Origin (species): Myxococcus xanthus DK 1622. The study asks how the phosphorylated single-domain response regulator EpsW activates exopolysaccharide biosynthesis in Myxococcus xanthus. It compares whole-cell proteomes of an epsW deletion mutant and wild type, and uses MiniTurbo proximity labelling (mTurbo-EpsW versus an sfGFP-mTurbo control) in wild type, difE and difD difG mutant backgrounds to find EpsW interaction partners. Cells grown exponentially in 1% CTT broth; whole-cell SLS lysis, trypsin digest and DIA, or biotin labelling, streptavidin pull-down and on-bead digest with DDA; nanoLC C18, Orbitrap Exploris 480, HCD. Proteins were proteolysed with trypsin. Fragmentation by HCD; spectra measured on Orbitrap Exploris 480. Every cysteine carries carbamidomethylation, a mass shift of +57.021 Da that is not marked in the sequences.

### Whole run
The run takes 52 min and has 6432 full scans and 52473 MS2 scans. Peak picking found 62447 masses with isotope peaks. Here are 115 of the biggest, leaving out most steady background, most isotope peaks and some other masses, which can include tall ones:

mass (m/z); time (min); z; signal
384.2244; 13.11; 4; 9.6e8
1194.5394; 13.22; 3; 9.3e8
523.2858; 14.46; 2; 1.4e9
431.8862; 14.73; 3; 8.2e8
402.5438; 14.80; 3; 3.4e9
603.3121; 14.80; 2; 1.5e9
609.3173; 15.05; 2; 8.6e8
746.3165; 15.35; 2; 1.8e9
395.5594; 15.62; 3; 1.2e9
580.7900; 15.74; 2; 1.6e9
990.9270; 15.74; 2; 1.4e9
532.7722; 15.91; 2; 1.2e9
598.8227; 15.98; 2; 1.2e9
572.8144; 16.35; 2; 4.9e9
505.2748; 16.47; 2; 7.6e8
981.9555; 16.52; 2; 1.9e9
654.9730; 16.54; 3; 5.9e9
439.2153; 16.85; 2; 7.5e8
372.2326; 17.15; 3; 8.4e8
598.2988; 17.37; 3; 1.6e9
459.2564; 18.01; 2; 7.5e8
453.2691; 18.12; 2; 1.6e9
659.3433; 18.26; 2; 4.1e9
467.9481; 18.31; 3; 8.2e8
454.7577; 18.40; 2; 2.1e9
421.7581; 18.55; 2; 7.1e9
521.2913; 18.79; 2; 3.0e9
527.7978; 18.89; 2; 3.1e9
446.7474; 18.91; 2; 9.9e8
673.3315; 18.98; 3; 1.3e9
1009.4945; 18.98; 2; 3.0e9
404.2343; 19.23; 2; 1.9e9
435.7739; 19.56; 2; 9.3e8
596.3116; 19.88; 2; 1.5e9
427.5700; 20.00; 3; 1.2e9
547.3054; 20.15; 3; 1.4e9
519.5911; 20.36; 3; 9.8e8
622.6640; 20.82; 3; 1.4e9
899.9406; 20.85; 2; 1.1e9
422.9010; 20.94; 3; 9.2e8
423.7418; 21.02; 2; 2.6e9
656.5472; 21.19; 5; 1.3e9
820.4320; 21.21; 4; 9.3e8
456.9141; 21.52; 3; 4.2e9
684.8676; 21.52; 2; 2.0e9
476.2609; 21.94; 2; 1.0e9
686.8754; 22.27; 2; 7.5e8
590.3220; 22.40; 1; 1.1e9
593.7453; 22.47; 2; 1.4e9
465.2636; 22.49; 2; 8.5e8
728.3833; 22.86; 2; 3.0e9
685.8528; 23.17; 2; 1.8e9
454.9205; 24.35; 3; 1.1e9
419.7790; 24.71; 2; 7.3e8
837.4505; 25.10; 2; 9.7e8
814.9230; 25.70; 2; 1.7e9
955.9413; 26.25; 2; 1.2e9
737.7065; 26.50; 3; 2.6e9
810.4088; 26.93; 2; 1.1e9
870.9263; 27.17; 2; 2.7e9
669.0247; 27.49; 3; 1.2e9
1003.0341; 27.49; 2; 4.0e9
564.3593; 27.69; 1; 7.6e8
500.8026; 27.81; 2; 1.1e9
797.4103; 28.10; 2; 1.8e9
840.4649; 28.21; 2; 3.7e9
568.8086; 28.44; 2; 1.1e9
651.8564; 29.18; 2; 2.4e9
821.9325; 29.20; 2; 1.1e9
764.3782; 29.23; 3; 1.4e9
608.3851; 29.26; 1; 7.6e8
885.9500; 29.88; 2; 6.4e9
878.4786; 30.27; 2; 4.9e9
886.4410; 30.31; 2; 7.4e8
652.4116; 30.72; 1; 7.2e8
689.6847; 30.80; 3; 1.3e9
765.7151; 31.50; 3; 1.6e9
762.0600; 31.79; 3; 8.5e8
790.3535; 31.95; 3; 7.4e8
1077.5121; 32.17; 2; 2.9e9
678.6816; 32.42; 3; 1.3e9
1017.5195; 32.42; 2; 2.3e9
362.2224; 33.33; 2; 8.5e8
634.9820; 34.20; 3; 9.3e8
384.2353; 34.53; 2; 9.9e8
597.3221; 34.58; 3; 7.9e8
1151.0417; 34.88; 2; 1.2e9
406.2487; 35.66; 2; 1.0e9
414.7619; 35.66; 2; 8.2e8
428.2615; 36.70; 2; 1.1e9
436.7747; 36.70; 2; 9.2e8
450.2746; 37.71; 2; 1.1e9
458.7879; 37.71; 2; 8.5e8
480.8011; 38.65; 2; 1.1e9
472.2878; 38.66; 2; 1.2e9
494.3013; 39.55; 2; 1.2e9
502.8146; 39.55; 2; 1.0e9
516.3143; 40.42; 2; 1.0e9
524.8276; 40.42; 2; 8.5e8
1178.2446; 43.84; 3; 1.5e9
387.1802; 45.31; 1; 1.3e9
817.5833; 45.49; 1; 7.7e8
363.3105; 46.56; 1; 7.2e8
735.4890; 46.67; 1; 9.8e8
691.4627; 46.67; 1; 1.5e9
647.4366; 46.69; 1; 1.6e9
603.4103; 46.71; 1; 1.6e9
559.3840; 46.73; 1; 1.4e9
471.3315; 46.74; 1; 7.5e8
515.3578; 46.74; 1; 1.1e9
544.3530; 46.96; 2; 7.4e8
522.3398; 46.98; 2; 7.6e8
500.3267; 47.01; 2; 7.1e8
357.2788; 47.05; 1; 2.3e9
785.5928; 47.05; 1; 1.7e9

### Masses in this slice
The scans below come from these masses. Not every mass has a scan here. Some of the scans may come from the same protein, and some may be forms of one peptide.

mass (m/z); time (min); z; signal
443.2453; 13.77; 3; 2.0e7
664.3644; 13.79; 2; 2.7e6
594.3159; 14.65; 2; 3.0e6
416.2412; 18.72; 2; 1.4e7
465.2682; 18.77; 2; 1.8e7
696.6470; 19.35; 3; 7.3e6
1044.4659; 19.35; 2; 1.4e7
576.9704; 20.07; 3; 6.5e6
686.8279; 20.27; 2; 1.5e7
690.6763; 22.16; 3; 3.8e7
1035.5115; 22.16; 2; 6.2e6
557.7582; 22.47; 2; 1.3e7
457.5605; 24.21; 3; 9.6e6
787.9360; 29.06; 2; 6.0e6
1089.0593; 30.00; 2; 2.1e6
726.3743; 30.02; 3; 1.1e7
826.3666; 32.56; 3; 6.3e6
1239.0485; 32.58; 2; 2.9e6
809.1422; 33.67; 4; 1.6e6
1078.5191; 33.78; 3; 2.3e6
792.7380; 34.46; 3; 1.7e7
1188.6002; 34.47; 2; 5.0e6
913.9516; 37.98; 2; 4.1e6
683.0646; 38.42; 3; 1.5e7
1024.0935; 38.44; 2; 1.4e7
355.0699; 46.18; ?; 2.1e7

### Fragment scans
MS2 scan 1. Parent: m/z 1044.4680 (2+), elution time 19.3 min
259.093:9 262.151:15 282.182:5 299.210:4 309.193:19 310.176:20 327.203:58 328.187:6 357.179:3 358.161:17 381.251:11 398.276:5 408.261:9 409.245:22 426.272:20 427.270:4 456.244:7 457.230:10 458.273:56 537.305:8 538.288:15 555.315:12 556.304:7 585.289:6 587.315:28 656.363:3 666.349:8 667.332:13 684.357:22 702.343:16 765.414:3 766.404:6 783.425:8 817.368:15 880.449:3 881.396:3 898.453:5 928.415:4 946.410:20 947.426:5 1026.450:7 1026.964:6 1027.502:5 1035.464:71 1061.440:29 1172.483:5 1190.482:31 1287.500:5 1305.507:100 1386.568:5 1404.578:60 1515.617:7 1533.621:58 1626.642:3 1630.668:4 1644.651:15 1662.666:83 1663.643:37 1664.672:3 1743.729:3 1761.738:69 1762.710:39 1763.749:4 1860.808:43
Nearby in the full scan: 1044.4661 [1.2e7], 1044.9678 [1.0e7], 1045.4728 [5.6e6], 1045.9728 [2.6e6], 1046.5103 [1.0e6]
Peptide call: QVVVEEVDEDEDDEPVSR
Certainty: very strong, 99%
Competing matches: none found
Source protein: Tetratricopeptide repeat protein (MXAN_5319, Q1D1K3)
Annotated peaks: 262.15: y2, 458.27: y4, 587.32: y5, 702.34: y6, 817.37: y7, 946.41: y8, 1061.44: y9, 1190.48: y10, 1305.51: y11, 1404.58: y12, 1533.62: y13, 1662.67: y14, 1761.74: y15, 1860.81: y16, 327.20: b3, 426.27: b4, 555.32: b5, 684.36: b6, 783.43: b7, 898.45: b8, 1027.50: b9, 1630.67: b14, 1287.50: y11-H2O, 1515.62: y13-H2O, 1644.65: y14-H2O, 1743.73: y15-H2O, 309.19: b3-H2O, 310.18: b3-NH3, 408.26: b4-H2O, 409.25: b4-NH3, 537.31: b5-H2O, 538.29: b5-NH3, 666.35: b6-H2O, 667.33: b6-NH3, 765.41: b7-H2O, 766.40: b7-NH3, 880.45: b8-H2O, 299.21: a3, 398.28: a4, 656.36: a6, 1035.46: precursor-H2O^2, 259.09: int EE, 328.19: int VVE, 358.16: int VEE, 457.23: int VVEE

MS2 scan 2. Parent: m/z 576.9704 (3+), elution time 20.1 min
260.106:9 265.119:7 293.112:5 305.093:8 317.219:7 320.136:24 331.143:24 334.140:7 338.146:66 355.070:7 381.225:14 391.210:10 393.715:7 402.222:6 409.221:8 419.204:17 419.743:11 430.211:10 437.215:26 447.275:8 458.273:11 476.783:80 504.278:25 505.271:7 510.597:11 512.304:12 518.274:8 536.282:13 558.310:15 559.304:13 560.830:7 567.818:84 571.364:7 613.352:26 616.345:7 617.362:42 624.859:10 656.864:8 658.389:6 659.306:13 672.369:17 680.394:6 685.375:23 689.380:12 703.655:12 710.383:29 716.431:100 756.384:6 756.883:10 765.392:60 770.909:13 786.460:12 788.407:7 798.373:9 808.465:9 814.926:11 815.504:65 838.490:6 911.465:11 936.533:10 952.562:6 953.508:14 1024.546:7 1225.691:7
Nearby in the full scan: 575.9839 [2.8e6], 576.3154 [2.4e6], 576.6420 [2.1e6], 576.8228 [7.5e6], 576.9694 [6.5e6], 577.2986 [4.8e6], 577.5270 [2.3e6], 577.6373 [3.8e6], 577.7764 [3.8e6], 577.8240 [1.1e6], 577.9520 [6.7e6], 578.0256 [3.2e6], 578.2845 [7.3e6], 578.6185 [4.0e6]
Peptide call: TSYEQAIQADLKPHK
Certainty: strong, 90%
Competing matches: none found
Source protein: Homogentisate 1,2-dioxygenase (hmgA, Q1D8L9)
Annotated peaks: 381.23: y3, 808.47: y7, 936.53: y8, 560.83: y10^2, 624.86: y11^2, 689.38: y12^2, 770.91: y13^2, 616.35: y11-NH3^2, 334.14: b3-H2O

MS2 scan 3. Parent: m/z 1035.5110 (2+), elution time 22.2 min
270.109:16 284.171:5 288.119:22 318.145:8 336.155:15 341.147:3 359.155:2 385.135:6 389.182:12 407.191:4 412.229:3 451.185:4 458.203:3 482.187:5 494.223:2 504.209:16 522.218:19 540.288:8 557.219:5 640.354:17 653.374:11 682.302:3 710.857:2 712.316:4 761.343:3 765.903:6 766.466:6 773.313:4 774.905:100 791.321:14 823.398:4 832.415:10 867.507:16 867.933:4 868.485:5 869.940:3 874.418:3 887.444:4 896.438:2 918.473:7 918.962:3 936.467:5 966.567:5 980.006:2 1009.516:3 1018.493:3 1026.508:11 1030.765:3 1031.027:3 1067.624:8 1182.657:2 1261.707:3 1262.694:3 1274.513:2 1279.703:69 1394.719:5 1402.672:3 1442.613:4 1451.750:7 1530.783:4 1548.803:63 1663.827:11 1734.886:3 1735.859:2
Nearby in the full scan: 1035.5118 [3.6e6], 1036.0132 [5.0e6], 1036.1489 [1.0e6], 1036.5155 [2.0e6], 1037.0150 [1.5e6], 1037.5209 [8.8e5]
Peptide call: AYTADPGDPDTVTLLQQHK
Certainty: very strong, 99%
Competing matches: none found
Source protein: Tetratricopeptide repeat protein (MXAN_5319, Q1D1K3)
Annotated peaks: 284.17: y2, 412.23: y3, 540.29: y4, 653.37: y5, 766.47: y6, 867.51: y7, 966.57: y8, 1067.62: y9, 1182.66: y10, 1279.70: y11, 640.35: y11^2, 1394.72: y12, 1451.75: y13, 1548.80: y14, 774.91: y14^2, 1663.83: y15, 832.42: y15^2, 1734.89: y16, 867.93: y16^2, 918.47: y17^2, 336.16: b3, 407.19: b4, 522.22: b5, 791.32: b8, 1261.71: y11-H2O, 1530.78: y14-H2O, 765.90: y14-H2O^2, 318.15: b3-H2O, 389.18: b4-H2O, 504.21: b5-H2O, 773.31: b8-H2O, 494.22: a5, 1026.51: precursor-H2O^2, 270.11: int DPG, 288.12: int TAD, 341.15: int ADPG, 385.14: int DPGD, 451.19: int YTAD, 482.19: int PGDPD

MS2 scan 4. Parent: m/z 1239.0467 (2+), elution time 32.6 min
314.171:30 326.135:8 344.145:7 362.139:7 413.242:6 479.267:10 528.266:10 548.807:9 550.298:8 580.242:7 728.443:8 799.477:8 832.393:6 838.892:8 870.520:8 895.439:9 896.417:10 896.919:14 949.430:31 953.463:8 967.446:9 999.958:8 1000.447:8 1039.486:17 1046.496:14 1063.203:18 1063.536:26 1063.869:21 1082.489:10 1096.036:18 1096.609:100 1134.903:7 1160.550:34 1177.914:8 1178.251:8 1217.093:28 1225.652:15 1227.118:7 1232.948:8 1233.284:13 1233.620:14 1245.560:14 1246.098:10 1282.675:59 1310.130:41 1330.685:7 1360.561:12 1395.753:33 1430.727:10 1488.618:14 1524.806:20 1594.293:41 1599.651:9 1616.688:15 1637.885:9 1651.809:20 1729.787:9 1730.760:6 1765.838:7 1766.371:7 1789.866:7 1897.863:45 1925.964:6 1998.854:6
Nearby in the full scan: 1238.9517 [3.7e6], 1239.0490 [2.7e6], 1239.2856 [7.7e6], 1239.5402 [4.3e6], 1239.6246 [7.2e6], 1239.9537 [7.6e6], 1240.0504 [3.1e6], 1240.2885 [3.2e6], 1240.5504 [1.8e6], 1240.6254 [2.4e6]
Peptide call: FAMETPALQQDYDACWAGFQK
Certainty: very strong, 99%
Competing matches: none found
Source protein: Homogentisate 1,2-dioxygenase (hmgA, Q1D8L9)
Annotated peaks: 479.27: y4, 550.30: y5, 896.42: y7, 967.45: y8, 1082.49: y9, 1245.56: y10, 1360.56: y11, 1488.62: y12, 1616.69: y13, 1729.79: y14, 1897.86: y16, 949.43: y16^2, 999.96: y17^2, 580.24: b5, 1998.85: b17, 1599.65: y13-NH3, 362.14: int MET
Probable second peptide in the scan: AIEVDPTEAEAHRDAALCQLELGEPEAAAQLLQR/3 at m/z 1238.95, with 314.17: b3, 413.24: b4, 528.27: b5, 728.44: y6, 799.48: y7, 870.52: y8, 1096.61: y10, 1225.65: y11, 1282.68: y12, 1524.81: y14, 1637.89: y15

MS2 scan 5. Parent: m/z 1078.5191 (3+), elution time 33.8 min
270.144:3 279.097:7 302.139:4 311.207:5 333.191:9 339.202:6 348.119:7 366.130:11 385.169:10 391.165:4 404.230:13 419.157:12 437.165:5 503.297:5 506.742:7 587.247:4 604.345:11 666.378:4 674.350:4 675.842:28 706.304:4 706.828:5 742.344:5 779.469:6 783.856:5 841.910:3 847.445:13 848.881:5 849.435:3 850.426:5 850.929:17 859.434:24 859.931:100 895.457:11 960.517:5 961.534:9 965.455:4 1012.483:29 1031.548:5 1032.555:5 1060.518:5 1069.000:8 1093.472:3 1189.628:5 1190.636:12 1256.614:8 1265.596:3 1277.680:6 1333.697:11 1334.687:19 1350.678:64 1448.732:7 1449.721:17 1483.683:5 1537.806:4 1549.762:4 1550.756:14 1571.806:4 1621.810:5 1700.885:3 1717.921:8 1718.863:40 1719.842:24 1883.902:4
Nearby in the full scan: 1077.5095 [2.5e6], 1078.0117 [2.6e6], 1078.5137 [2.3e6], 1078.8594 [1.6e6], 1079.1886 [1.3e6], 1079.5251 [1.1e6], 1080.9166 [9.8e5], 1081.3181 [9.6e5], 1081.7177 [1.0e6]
Peptide call: TAPGAYLSGFGNEFATEAVPGALPEGQNSPQR
Certainty: strong, 90%
Competing matches: none found
Source protein: Homogentisate 1,2-dioxygenase (hmgA, Q1D8L9)
Annotated peaks: 1012.48: y9, 506.74: y9^2, 1350.68: y13, 675.84: y13^2, 1449.72: y14, 270.14: b3, 674.35: b7, 965.46: b10, 1265.60: b13, 1483.68: b15, 1883.90: b19, 339.20: int PGAL
Probable second peptide in the scan: YDSAPATDGSGTALGWTVAWK/2 at m/z 1077.51, with 279.10: b2, 333.19: y2, 366.13: b3, 404.23: y3, 437.17: b4, 503.30: y4, 604.35: y5, 706.30: b7, 847.45: y7, 1189.63: y11, 1333.70: y13, 1549.76: y15

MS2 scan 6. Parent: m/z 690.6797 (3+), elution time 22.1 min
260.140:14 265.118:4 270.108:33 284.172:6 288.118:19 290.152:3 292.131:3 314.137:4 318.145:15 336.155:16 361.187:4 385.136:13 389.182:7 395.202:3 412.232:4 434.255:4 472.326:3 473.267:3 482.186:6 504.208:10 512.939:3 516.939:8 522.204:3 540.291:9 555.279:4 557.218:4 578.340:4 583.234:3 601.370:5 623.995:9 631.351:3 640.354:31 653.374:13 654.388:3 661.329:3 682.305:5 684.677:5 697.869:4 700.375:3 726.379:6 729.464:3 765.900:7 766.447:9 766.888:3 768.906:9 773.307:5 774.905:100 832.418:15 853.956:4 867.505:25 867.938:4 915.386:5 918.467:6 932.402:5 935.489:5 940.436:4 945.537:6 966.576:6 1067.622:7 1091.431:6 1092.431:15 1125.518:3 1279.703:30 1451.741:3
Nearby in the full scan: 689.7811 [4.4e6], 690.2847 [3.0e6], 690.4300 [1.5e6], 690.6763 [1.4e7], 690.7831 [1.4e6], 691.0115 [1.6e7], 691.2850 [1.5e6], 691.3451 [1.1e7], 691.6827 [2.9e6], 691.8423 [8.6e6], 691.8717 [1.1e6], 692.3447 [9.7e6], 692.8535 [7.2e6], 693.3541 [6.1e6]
Same neutral mass as scan 3, at another charge and at about the same time. Recurring here: that scan's y9, y11, y11^2, y13, y14^2, y15^2, y16^2 and y17^2.
Peptide call: AYTADPGDPDTVTLLQQHK
Certainty: strong, 90%
Competing matches: none found
Source protein: Tetratricopeptide repeat protein (MXAN_5319, Q1D1K3)
Annotated peaks: 284.17: y2, 412.23: y3, 540.29: y4, 653.37: y5, 867.51: y7, 434.26: y7^2, 966.58: y8, 1067.62: y9, 1279.70: y11, 640.35: y11^2, 697.87: y12^2, 1451.74: y13, 726.38: y13^2, 774.91: y14^2, 832.42: y15^2, 867.94: y16^2, 918.47: y17^2, 336.16: b3, 395.20: y3-NH3, 631.35: y11-H2O^2, 765.90: y14-H2O^2, 318.15: b3-H2O, 389.18: b4-H2O, 504.21: b5-H2O, 773.31: b8-H2O, 684.68: precursor-H2O^3, 265.12: int YT, 270.11: int DPG, 288.12: int TAD, 314.14: int PDT, 385.14: int DPGD, 482.19: int PGDPD, 583.23: int PGDPDT

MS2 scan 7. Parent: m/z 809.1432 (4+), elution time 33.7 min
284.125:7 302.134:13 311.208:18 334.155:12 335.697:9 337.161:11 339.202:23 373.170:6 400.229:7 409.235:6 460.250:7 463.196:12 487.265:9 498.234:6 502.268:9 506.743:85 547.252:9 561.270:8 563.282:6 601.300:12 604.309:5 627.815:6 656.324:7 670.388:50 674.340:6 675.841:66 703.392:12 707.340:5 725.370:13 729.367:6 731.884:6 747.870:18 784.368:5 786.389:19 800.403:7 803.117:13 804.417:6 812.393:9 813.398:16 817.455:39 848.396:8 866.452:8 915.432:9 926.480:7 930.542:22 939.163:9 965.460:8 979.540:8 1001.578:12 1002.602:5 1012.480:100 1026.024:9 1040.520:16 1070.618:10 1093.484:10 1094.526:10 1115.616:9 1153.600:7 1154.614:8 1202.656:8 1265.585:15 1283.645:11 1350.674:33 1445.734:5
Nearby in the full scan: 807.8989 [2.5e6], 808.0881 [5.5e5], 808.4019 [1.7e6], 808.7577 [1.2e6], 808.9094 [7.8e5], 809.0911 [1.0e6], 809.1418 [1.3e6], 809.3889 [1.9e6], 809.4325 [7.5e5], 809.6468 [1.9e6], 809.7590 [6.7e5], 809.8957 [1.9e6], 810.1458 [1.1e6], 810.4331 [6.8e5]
Same neutral mass as scan 5, at another charge and at about the same time. Shared peaks include that scan's b7, b10, b13, y9, y9^2, y13 and y13^2.
Peptide call: TAPGAYLSGFGNEFATEAVPGALPEGQNSPQR
Certainty: strong, 90%
Competing matches: none found
Source protein: Homogentisate 1,2-dioxygenase (hmgA, Q1D8L9)
Annotated peaks: 400.23: y3, 487.27: y4, 601.30: y5, 729.37: y6, 786.39: y7, 915.43: y8, 1012.48: y9, 506.74: y9^2, 563.28: y10^2, 1350.67: y13, 675.84: y13^2, 725.37: y14^2, 561.27: b6, 674.34: b7, 965.46: b10, 1265.59: b13, 498.23: y9-NH3^2, 1040.52: y20-H2O^2, 800.40: b9-H2O, 284.13: int PEG, 302.13: int ATE, 339.20: int PGAL, 373.17: int ATEA, 502.27: int PGAYL

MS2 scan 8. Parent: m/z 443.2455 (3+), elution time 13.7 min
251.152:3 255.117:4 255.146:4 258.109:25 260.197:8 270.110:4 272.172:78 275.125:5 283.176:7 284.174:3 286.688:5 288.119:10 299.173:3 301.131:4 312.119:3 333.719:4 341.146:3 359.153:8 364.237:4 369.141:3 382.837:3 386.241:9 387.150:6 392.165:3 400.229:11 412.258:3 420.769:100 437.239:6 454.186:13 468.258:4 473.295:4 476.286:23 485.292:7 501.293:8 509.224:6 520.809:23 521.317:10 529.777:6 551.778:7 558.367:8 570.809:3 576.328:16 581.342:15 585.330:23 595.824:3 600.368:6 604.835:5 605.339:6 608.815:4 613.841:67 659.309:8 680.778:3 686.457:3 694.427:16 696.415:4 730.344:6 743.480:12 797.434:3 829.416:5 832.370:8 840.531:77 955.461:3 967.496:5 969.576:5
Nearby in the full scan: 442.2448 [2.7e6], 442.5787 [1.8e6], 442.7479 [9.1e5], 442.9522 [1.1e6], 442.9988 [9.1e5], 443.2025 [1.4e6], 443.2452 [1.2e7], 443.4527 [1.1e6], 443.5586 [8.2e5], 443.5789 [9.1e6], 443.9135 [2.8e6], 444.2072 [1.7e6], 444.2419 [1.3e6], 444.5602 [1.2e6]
Peptide call: TGEAEPGKANLLK
Certainty: very strong, 99%
Competing matches: none found
Source protein: Tetratricopeptide repeat protein (MXAN_5319, Q1D1K3)
Annotated peaks: 260.20: y2, 558.37: y5, 686.46: y6, 743.48: y7, 840.53: y8, 420.77: y8^2, 969.58: y9, 485.29: y9^2, 520.81: y10^2, 585.33: y11^2, 613.84: y12^2, 288.12: b3, 359.15: b4, 412.26: y8-NH3^2, 476.29: y9-H2O^2, 576.33: y11-H2O^2, 604.84: y12-H2O^2, 270.11: b3-H2O, 341.15: b4-H2O, 437.24: precursor-H2O^3, 258.11: int GEA, 283.18: int PGK, 299.17: int ANL, 387.15: int GEAE, 468.26: int PGKAN, 581.34: int PGKANL, 605.34: y12-H2O^2+i

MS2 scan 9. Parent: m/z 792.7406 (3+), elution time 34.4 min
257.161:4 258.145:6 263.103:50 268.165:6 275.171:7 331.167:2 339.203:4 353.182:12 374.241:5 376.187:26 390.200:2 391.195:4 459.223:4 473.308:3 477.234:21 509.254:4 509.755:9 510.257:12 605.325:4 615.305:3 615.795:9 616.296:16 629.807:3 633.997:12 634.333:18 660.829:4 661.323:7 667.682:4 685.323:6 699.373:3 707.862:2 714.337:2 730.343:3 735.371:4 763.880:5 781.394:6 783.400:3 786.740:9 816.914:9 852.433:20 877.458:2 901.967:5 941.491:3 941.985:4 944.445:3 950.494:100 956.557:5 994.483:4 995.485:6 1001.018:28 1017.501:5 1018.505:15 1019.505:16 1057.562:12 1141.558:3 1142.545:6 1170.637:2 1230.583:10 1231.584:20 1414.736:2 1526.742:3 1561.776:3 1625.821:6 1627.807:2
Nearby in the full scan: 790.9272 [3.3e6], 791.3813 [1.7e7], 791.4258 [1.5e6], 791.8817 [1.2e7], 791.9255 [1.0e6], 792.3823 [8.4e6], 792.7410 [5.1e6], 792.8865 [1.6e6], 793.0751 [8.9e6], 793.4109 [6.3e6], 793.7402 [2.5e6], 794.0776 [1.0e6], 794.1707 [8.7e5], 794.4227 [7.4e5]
Peptide call: DFLTPVAAFEDVDRPTEVVQK
Certainty: very strong, 99%
Competing matches: none found
Source protein: Homogentisate 1,2-dioxygenase (hmgA, Q1D8L9)
Annotated peaks: 275.17: y2, 374.24: y3, 473.31: y4, 956.56: y8, 1170.64: y10, 707.86: y12^2, 1561.78: y13, 781.39: y13^2, 816.91: y14^2, 852.43: y15^2, 901.97: y16^2, 950.49: y17^2, 1001.02: y18^2, 667.68: y18^3, 1057.56: y19^2, 263.10: b2, 376.19: b3, 477.23: b4, 257.16: y2-H2O, 258.15: y2-NH3, 634.33: y11-H2O^2, 941.49: y17-H2O^2, 941.99: y17-NH3^2, 459.22: b4-H2O, 786.74: precursor-H2O^3, 268.17: int PVA, 339.20: int PVAA

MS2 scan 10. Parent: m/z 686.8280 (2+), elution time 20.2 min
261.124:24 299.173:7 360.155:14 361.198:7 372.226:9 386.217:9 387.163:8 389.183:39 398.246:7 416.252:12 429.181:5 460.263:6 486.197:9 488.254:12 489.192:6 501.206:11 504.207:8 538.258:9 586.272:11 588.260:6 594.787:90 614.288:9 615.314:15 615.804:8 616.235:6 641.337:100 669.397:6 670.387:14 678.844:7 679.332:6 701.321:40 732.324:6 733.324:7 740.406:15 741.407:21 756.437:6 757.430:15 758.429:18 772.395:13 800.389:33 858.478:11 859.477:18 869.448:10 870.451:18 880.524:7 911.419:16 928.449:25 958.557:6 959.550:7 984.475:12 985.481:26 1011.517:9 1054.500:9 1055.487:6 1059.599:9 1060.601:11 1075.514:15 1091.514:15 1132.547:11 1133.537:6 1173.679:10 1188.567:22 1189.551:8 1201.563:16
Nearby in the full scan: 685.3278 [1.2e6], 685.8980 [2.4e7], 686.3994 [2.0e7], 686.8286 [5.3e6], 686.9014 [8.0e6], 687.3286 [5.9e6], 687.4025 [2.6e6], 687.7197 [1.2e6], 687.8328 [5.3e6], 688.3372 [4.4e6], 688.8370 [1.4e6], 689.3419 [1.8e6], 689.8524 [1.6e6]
Peptide call: SGPFDEVPASPNR
Certainty: strong, 90%
Competing matches: none found
Source protein: Homogentisate 1,2-dioxygenase (hmgA, Q1D8L9)
Annotated peaks: 386.22: y3, 641.34: y6, 740.41: y7, 869.45: y8, 984.48: y9, 389.18: b4, 504.21: b5, 732.32: b7, 486.20: b5-H2O, 360.16: int PFD

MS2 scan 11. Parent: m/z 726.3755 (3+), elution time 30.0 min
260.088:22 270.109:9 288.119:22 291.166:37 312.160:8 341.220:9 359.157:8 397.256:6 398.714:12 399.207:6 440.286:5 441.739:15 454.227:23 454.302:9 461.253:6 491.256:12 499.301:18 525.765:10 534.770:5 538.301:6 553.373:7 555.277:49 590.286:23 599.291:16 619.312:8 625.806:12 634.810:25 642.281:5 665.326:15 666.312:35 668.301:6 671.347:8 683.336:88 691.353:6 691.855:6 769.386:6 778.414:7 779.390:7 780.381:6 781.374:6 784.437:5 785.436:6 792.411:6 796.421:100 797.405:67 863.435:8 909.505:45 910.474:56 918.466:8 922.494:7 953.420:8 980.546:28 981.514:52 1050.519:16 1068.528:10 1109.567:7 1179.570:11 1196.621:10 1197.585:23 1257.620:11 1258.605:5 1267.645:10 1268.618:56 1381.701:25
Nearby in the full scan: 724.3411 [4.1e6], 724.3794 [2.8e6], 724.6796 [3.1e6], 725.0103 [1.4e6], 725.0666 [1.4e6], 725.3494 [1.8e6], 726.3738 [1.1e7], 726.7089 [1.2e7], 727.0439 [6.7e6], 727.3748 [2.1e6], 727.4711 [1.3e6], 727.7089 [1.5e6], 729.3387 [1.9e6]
Peptide call: SGDLSSHLIASEALIQTYSGK
Certainty: very strong, 99%
Competing matches: none found
Source protein: Tetratricopeptide repeat protein (MXAN_5319, Q1D1K3)
Annotated peaks: 291.17: y3, 454.23: y4, 555.28: y5, 683.34: y6, 796.42: y7, 398.71: y7^2, 909.51: y8, 980.55: y9, 1109.57: y10, 1196.62: y11, 1267.65: y12, 260.09: b3, 910.47: b9, 981.51: b10, 491.26: b10^2, 1068.53: b11, 534.77: b11^2, 1197.59: b12, 599.29: b12^2, 1268.62: b13, 634.81: b13^2, 1381.70: b14, 691.35: b14^2, 665.33: y6-H2O, 666.31: y6-NH3, 778.41: y7-H2O, 779.39: y7-NH3, 1050.52: b11-H2O, 525.77: b11-H2O^2, 1179.57: b12-H2O, 590.29: b12-H2O^2, 625.81: b13-H2O^2, 270.11: int ASE-H2O, 288.12: int ASE, 359.16: int ASEA, 691.86: b14^2+i

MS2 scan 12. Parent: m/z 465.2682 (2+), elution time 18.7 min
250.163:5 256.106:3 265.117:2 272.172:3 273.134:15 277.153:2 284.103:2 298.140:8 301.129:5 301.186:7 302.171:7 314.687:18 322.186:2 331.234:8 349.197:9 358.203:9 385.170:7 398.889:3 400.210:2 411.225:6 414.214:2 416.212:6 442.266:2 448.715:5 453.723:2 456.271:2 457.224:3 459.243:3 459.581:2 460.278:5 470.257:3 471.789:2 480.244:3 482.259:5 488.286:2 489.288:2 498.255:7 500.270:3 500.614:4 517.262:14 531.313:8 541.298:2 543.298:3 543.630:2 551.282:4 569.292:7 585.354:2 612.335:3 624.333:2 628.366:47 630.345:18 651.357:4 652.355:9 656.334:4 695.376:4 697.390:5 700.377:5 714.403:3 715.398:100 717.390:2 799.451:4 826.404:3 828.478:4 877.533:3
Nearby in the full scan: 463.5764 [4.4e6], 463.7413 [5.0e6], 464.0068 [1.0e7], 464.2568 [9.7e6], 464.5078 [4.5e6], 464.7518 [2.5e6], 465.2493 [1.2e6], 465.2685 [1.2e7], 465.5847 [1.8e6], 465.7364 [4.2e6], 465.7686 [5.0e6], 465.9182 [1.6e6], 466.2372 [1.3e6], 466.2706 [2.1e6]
Peptide call: TLSPAELAK
Certainty: very strong, 99%
Competing matches: none found
Source protein: Tetratricopeptide repeat protein (MXAN_5319, Q1D1K3)
Annotated peaks: 331.23: y3, 460.28: y4, 531.31: y5, 628.37: y6, 314.69: y6^2, 715.40: y7, 358.20: y7^2, 828.48: y8, 302.17: b3, 470.26: b5, 442.27: y4-H2O, 697.39: y7-H2O, 349.20: y7-H2O^2, 298.14: int PAE, 385.17: int SPAE, 411.23: int PAEL, 482.26: int PAELA

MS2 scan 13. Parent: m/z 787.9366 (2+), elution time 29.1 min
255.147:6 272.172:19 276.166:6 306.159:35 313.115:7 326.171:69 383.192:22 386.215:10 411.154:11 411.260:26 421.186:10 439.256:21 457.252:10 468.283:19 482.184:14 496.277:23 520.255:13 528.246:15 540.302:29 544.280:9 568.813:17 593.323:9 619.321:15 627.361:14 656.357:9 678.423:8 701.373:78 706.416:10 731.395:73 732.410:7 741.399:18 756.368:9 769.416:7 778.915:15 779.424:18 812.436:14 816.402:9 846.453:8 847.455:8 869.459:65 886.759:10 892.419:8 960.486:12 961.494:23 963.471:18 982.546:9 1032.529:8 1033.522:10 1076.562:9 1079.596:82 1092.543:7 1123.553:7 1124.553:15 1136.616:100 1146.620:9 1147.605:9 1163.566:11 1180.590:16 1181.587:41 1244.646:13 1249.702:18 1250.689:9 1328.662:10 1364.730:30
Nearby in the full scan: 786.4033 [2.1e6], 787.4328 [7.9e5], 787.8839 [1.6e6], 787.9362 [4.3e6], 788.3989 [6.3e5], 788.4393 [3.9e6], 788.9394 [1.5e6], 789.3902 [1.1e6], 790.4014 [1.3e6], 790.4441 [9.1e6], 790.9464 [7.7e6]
Peptide call: LPDLGPIGANGLANPR
Certainty: very strong, 99%
Competing matches: none found
Source protein: Homogentisate 1,2-dioxygenase (hmgA, Q1D8L9)
Annotated peaks: 272.17: y2, 386.22: y3, 457.25: y4, 627.36: y6, 741.40: y7, 812.44: y8, 869.46: y9, 982.55: y10, 1079.60: y11, 540.30: y11^2, 1136.62: y12, 568.81: y12^2, 1249.70: y13, 1364.73: y14, 731.40: y15^2, 326.17: b3, 439.26: b4, 496.28: b5, 706.42: b7, 255.15: y2-NH3, 411.26: a4, 468.28: a5, 678.42: a7, 779.42: precursor-NH3^2, 383.19: int PDLG
Probable second peptide in the scan: GSTFGYNNLVVDMR/2 at m/z 786.88, with 306.16: y2, 421.19: y3, 520.26: y4, 619.32: y5, 732.41: y6, 846.45: y7, 1123.55: y9

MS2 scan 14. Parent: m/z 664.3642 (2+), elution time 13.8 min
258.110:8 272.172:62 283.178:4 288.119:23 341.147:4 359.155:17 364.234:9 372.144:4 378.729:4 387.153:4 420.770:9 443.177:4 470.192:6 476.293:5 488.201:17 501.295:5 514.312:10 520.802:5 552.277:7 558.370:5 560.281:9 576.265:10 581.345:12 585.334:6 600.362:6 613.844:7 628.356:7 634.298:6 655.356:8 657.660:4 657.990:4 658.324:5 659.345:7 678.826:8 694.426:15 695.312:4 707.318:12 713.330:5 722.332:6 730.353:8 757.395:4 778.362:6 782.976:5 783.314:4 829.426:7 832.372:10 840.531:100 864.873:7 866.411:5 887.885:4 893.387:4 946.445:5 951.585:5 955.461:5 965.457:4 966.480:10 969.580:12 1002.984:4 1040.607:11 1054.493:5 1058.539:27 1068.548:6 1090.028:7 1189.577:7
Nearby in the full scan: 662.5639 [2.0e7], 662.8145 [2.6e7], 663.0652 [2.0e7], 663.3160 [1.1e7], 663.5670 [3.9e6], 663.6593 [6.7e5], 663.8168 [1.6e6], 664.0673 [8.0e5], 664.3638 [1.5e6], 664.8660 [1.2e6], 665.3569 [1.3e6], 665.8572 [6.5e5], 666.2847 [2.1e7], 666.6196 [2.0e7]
The same neutral mass as scan 8, at another charge and at about the same time. The peaks in common include scan 8's b4, y5, y8, y8^2, y9, y10^2, y11^2 and y12^2.
Peptide call: TGEAEPGKANLLK
Certainty: very strong, 99%
Competing matches: none found
Source protein: Tetratricopeptide repeat protein (MXAN_5319, Q1D1K3)
Annotated peaks: 558.37: y5, 840.53: y8, 420.77: y8^2, 969.58: y9, 1040.61: y10, 520.80: y10^2, 585.33: y11^2, 613.84: y12^2, 288.12: b3, 359.16: b4, 488.20: b5, 955.46: b10, 1068.55: b11, 476.29: y9-H2O^2, 341.15: b4-H2O, 470.19: b5-H2O, 655.36: precursor-H2O^2, 258.11: int GEA, 283.18: int PGK, 387.15: int GEAE, 581.35: int PGKANL

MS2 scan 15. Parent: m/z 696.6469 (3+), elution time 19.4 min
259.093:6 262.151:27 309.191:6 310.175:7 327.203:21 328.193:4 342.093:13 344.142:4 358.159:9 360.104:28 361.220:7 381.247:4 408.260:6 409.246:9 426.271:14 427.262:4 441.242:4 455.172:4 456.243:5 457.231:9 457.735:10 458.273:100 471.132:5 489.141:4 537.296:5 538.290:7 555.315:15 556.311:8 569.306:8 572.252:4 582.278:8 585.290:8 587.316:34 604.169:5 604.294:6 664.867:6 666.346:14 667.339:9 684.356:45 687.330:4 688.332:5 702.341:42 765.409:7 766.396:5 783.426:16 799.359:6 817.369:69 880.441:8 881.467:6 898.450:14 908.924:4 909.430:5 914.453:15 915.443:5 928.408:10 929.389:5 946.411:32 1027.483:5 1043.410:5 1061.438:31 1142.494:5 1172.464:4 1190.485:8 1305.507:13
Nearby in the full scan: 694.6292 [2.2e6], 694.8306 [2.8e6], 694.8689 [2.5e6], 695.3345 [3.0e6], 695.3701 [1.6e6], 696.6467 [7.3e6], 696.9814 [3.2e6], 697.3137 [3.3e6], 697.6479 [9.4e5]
Same neutral mass as scan 1, at another charge and at about the same time. Shared peaks include that scan's y4, y5, y6, y7, y8, y9, y10 and y11.
Peptide call: QVVVEEVDEDEDDEPVSR
Certainty: very strong, 99%
Competing matches: none found
Source protein: Tetratricopeptide repeat protein (MXAN_5319, Q1D1K3)
Annotated peaks: 262.15: y2, 361.22: y3, 458.27: y4, 587.32: y5, 702.34: y6, 817.37: y7, 946.41: y8, 1061.44: y9, 1190.49: y10, 1305.51: y11, 327.20: b3, 426.27: b4, 555.32: b5, 684.36: b6, 783.43: b7, 898.45: b8, 441.24: y4-NH3, 569.31: y5-H2O, 799.36: y7-H2O, 928.41: y8-H2O, 929.39: y8-NH3, 1172.46: y10-H2O, 309.19: b3-H2O, 310.18: b3-NH3, 408.26: b4-H2O, 409.25: b4-NH3, 538.29: b5-NH3, 666.35: b6-H2O, 765.41: b7-H2O, 766.40: b7-NH3, 880.44: b8-H2O, 259.09: int EE, 342.09: int DED-H2O, 358.16: int VEE, 360.10: int DED, 457.23: int VVEE

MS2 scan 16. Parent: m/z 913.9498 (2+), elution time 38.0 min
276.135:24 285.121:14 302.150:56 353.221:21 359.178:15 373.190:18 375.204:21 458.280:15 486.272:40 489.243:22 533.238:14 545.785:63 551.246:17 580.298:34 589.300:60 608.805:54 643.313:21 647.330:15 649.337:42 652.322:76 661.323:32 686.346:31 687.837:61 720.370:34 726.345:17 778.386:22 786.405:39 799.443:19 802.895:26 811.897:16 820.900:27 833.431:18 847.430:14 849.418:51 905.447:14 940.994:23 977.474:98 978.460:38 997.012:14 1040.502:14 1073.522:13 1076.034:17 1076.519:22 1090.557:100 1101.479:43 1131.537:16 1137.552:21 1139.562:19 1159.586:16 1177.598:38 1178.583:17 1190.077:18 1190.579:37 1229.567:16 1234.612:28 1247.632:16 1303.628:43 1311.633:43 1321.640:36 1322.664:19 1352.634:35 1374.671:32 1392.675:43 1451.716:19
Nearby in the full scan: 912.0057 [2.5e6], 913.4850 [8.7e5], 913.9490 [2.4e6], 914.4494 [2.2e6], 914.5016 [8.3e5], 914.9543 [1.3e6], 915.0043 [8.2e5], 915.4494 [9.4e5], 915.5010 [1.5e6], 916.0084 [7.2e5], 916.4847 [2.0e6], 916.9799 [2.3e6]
Peptide call: APFGLYAEQLSGSAFTAP
Certainty: very strong, 99%
Competing matches: none found
Source protein: Homogentisate 1,2-dioxygenase (hmgA, Q1D8L9)
Annotated peaks: 1178.58: y12, 373.19: b4, 486.27: b5, 649.34: b6, 720.37: b7, 849.42: b8, 977.47: b9, 1090.56: b10, 1177.60: b11, 1234.61: b12, 1321.64: b13, 1392.68: b14, 1073.52: b10-NH3, 1159.59: b11-H2O, 1303.63: b13-H2O, 1374.67: b14-H2O, 458.28: a5, 905.45: precursor-NH3^2, 302.15: int PFG

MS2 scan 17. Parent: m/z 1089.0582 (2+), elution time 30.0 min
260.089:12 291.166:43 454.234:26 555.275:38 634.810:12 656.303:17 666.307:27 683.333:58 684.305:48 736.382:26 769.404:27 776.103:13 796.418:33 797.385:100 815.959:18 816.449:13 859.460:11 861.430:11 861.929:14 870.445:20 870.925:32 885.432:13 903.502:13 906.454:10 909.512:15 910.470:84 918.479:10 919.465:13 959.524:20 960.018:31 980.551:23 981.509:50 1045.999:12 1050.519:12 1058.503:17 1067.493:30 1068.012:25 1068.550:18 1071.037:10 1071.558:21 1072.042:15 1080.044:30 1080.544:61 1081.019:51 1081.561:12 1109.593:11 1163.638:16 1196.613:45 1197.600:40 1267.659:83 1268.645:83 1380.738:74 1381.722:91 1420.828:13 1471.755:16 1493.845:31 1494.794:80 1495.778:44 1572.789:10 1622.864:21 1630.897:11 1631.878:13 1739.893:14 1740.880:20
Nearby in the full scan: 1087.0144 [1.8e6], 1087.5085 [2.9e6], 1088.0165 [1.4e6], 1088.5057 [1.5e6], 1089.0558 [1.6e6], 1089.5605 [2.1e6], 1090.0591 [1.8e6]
The same neutral mass as scan 11, at another charge and at about the same time. The peaks in common include that scan's y4, y5, y6, y7, y8, y9, y11 and y12.
Peptide call: SGDLSSHLIASEALIQTYSGK
Certainty: very strong, 99%
Competing matches: none found
Source protein: Tetratricopeptide repeat protein (MXAN_5319, Q1D1K3)
Annotated peaks: 291.17: y3, 454.23: y4, 555.28: y5, 683.33: y6, 796.42: y7, 909.51: y8, 980.55: y9, 1109.59: y10, 1196.61: y11, 1267.66: y12, 1380.74: y13, 1493.85: y14, 1630.90: y15, 815.96: y15^2, 859.46: y16^2, 959.52: y18^2, 260.09: b3, 684.31: b7, 797.39: b8, 910.47: b9, 981.51: b10, 1068.55: b11, 1197.60: b12, 1268.65: b13, 634.81: b13^2, 1381.72: b14, 1494.79: b15, 1622.86: b16, 666.31: y6-NH3, 1050.52: b11-H2O, 656.30: a7, 1080.04: precursor-H2O^2, 1080.54: precursor-NH3^2, 960.02: y18^2+i

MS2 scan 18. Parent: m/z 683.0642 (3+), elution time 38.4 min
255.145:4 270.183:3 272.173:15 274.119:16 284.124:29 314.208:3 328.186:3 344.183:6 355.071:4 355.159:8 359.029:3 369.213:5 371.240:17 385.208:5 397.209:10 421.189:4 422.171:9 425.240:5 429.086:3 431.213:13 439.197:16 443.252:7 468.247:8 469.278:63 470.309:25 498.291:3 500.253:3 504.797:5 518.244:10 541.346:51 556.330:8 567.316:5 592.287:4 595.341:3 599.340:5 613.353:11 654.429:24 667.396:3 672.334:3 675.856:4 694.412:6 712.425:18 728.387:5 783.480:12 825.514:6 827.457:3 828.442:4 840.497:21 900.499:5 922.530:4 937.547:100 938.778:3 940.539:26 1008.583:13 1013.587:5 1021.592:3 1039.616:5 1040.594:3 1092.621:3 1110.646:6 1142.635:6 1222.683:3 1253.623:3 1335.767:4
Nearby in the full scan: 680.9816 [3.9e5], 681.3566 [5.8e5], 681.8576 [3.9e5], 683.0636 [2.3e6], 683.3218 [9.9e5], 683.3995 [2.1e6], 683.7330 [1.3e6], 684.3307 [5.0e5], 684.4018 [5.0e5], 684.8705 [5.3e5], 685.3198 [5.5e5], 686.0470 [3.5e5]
Peptide call: LVTELGVLDVAPGEIAVVPR
Certainty: very strong, 99%
Competing matches: none found
Source protein: Homogentisate 1,2-dioxygenase (hmgA, Q1D8L9)
Annotated peaks: 272.17: y2, 371.24: y3, 470.31: y4, 541.35: y5, 654.43: y6, 783.48: y7, 840.50: y8, 937.55: y9, 469.28: y9^2, 1008.58: y10, 504.80: y10^2, 1222.68: y12, 1335.77: y13, 314.21: b3, 443.25: b4, 556.33: b5, 613.35: b6, 712.43: b7, 825.51: b8, 940.54: b9, 1039.62: b10, 1110.65: b11, 255.15: y2-NH3, 425.24: b4-H2O, 595.34: b6-H2O, 694.41: b7-H2O, 922.53: b9-H2O, 1021.59: b10-H2O, 1092.62: b11-H2O, 270.18: int LGV, 284.12: int PGE, 328.19: int VLD, 344.18: int TEL, 355.16: int APGE, 385.21: int GVLD, 397.21: int PGEI, 468.25: int PGEIA, 567.32: int PGEIAV

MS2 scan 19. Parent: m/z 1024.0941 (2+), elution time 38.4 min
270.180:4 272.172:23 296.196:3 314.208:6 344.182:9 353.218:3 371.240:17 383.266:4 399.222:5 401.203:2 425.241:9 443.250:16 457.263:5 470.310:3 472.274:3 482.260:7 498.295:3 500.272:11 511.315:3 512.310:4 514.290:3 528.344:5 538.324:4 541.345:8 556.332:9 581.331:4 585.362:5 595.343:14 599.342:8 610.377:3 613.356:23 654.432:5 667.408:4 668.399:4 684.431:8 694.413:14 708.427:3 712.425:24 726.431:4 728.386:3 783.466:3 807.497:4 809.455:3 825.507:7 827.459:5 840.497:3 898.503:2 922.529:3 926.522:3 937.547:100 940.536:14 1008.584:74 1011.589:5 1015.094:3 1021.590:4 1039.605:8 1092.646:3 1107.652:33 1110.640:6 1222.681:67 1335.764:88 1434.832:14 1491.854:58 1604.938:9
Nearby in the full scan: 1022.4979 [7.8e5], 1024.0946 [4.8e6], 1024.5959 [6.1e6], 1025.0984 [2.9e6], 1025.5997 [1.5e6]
The same neutral mass as scan 18, in a different charge state and at about the same time. Shared peaks include that scan's y5, y6, y7, y8, y9, y10, y12 and y13.
Peptide call: LVTELGVLDVAPGEIAVVPR
Certainty: very strong, 99%
Competing matches: none found
Source protein: Homogentisate 1,2-dioxygenase (hmgA, Q1D8L9)
Annotated peaks: 272.17: y2, 371.24: y3, 470.31: y4, 541.35: y5, 654.43: y6, 783.47: y7, 840.50: y8, 937.55: y9, 1008.58: y10, 1107.65: y11, 1222.68: y12, 1335.76: y13, 1434.83: y14, 1491.85: y15, 1604.94: y16, 314.21: b3, 443.25: b4, 556.33: b5, 613.36: b6, 712.43: b7, 825.51: b8, 940.54: b9, 1039.61: b10, 1110.64: b11, 296.20: b3-H2O, 425.24: b4-H2O, 538.32: b5-H2O, 595.34: b6-H2O, 694.41: b7-H2O, 807.50: b8-H2O, 922.53: b9-H2O, 1021.59: b10-H2O, 585.36: a6, 684.43: a7, 1015.09: precursor-H2O^2, 270.18: int LGV, 344.18: int TEL, 383.27: int LGVL, 399.22: int ELGV, 401.20: int TELG

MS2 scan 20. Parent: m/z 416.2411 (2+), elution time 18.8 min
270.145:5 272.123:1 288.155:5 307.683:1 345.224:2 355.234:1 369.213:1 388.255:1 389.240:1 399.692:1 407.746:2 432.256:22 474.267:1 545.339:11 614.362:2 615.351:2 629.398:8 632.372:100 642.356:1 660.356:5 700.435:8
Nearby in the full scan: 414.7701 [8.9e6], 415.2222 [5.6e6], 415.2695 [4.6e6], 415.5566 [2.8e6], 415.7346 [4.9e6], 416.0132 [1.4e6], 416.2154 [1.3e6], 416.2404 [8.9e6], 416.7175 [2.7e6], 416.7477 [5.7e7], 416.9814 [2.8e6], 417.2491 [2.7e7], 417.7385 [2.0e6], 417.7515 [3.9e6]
Peptide call: MAGALQLK
Certainty: strong, 90%
Competing matches: none found
Source protein: Tetratricopeptide repeat protein (MXAN_5319, Q1D1K3)
Annotated peaks: 388.26: y3, 629.40: y6, 700.44: y7

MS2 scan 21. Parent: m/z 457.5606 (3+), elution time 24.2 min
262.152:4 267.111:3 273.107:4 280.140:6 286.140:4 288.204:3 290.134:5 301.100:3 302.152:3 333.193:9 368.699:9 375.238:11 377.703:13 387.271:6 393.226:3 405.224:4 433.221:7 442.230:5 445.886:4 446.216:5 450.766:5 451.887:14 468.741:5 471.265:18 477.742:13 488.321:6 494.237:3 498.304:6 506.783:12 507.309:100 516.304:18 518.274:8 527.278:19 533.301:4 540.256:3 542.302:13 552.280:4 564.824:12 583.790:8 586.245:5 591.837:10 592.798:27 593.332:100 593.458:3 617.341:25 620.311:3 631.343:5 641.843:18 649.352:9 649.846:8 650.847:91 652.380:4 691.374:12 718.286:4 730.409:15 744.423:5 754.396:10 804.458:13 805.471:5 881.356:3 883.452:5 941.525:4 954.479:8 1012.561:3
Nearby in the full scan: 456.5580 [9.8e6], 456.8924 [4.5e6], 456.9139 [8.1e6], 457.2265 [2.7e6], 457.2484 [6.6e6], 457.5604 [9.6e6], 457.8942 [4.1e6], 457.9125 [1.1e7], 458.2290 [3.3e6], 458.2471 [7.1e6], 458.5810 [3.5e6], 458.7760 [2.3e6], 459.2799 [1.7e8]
Peptide call: WMVAEHTFRPP
Certainty: very strong, 99%
Competing matches: none found
Source protein: Homogentisate 1,2-dioxygenase (hmgA, Q1D8L9)
Annotated peaks: 617.34: y5, 754.40: y6, 377.70: y6^2, 442.23: y7^2, 954.48: y8, 477.74: y8^2, 527.28: y9^2, 592.80: y10^2, 368.70: y6-H2O^2, 433.22: y7-H2O^2, 468.74: y8-H2O^2, 518.27: y9-H2O^2, 583.79: y10-H2O^2, 290.13: a2, 451.89: precursor-NH3^3, 302.15: int MVA, 405.22: int TFR

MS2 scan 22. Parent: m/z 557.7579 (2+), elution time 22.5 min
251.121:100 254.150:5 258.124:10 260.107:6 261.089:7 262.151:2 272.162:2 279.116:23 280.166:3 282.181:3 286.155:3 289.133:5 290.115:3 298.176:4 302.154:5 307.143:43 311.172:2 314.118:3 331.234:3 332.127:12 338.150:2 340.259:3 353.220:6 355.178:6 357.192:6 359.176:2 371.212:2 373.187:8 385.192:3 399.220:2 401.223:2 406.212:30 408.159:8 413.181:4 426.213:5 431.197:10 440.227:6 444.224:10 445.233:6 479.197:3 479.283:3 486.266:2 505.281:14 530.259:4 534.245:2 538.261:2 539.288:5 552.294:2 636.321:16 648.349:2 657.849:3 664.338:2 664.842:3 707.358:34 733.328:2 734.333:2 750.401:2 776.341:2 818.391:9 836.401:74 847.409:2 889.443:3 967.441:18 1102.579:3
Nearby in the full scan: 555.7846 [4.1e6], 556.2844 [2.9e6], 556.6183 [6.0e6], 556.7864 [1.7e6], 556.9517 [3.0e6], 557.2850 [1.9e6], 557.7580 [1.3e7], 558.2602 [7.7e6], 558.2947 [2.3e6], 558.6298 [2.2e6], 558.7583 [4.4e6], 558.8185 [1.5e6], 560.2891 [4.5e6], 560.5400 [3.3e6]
Peptide call: FMEAMVVCK
Certainty: very strong, 99%
Competing matches: none found
Source protein: Tetratricopeptide repeat protein (MXAN_5319, Q1D1K3)
Annotated peaks: 307.14: y2, 406.21: y3, 505.28: y4, 636.32: y5, 707.36: y6, 836.40: y7, 967.44: y8, 279.12: b2, 408.16: b3, 479.20: b4, 289.13: y2-H2O, 290.12: y2-NH3, 818.39: y7-H2O, 251.12: a2, 260.11: int VC, 261.09: int ME, 302.15: int AMV, 314.12: int MEA-H2O, 332.13: int MEA, 359.18: int VVC, 401.22: int AMVV, 431.20: int EAMV

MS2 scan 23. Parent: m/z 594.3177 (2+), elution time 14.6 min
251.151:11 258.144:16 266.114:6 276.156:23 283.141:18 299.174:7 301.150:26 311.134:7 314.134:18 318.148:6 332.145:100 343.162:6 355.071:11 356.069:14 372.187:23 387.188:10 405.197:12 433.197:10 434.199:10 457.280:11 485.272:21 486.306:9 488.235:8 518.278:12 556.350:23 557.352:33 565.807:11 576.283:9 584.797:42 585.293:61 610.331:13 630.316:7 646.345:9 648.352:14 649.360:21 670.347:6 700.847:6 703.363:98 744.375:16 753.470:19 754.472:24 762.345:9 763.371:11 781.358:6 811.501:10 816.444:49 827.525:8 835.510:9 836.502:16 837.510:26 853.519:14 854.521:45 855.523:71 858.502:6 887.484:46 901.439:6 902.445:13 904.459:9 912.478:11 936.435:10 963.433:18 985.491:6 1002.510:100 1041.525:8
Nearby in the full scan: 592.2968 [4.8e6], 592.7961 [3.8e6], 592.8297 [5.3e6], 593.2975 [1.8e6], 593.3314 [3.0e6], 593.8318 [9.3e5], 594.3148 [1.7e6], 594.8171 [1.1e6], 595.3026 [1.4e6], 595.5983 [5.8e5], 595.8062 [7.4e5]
Peptide call: GKDALGQLEEK
Certainty: very strong, 99%
Competing matches: none found
Source protein: Tetratricopeptide repeat protein (MXAN_5319, Q1D1K3)
Annotated peaks: 276.16: y2, 405.20: y3, 518.28: y4, 646.35: y5, 703.36: y6, 816.44: y7, 887.48: y8, 1002.51: y9, 565.81: y10^2, 301.15: b3, 372.19: b4, 485.27: b5, 670.35: b7, 912.48: b9, 1041.53: b10, 258.14: y2-H2O, 387.19: y3-H2O, 985.49: y9-NH3, 283.14: b3-H2O, 457.28: a5, 299.17: int LGQ

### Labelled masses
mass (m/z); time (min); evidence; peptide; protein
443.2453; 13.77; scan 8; TGEAEPGKANLLK; Tetratricopeptide repeat protein (Q1D1K3)
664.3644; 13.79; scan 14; TGEAEPGKANLLK; Tetratricopeptide repeat protein (Q1D1K3)
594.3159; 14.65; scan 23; GKDALGQLEEK; Tetratricopeptide repeat protein (Q1D1K3)
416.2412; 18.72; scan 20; MAGALQLK; Tetratricopeptide repeat protein (Q1D1K3)
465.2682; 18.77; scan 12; TLSPAELAK; Tetratricopeptide repeat protein (Q1D1K3)
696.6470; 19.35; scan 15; QVVVEEVDEDEDDEPVSR; Tetratricopeptide repeat protein (Q1D1K3)
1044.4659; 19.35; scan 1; QVVVEEVDEDEDDEPVSR; Tetratricopeptide repeat protein (Q1D1K3)
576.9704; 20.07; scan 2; TSYEQAIQADLKPHK; hmgA
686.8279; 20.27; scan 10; SGPFDEVPASPNR; hmgA
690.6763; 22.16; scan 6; AYTADPGDPDTVTLLQQHK; Tetratricopeptide repeat protein (Q1D1K3)
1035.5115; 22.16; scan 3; AYTADPGDPDTVTLLQQHK; Tetratricopeptide repeat protein (Q1D1K3)
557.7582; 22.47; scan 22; FMEAMVVCK; Tetratricopeptide repeat protein (Q1D1K3)
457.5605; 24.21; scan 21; WMVAEHTFRPP; hmgA
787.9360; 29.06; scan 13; LPDLGPIGANGLANPR; hmgA
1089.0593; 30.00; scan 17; SGDLSSHLIASEALIQTYSGK; Tetratricopeptide repeat protein (Q1D1K3)
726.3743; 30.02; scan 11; SGDLSSHLIASEALIQTYSGK; Tetratricopeptide repeat protein (Q1D1K3)
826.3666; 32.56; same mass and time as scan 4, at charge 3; FAMETPALQQDYDACWAGFQK; hmgA
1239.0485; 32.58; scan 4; FAMETPALQQDYDACWAGFQK; hmgA
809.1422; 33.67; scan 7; TAPGAYLSGFGNEFATEAVPGALPEGQNSPQR; hmgA
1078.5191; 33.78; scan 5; TAPGAYLSGFGNEFATEAVPGALPEGQNSPQR; hmgA
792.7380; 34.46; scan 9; DFLTPVAAFEDVDRPTEVVQK; hmgA
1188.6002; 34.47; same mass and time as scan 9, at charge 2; DFLTPVAAFEDVDRPTEVVQK; hmgA
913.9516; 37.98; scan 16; APFGLYAEQLSGSAFTAP; hmgA
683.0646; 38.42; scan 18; LVTELGVLDVAPGEIAVVPR; hmgA
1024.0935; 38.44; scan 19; LVTELGVLDVAPGEIAVVPR; hmgA
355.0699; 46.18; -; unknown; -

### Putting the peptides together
- Scans 1, 3, 6, 8, 11, 12, 14, 15, 17, 20, 22 and 23: 8 peptides of Tetratricopeptide repeat protein (MXAN_5319, Q1D1K3). These scans cover residues 62-70, 97-105, 154-193, 274-291 and 407-438 of its 841 residues.
- Scans 2, 4, 5, 7, 9, 10, 13, 16, 18, 19 and 21: 9 peptides of Homogentisate 1,2-dioxygenase (hmgA, Q1D8L9). These scans cover residues 9-58, 89-101, 169-188, 215-251, 325-335, 379-393 and 413-433 of its 437 residues.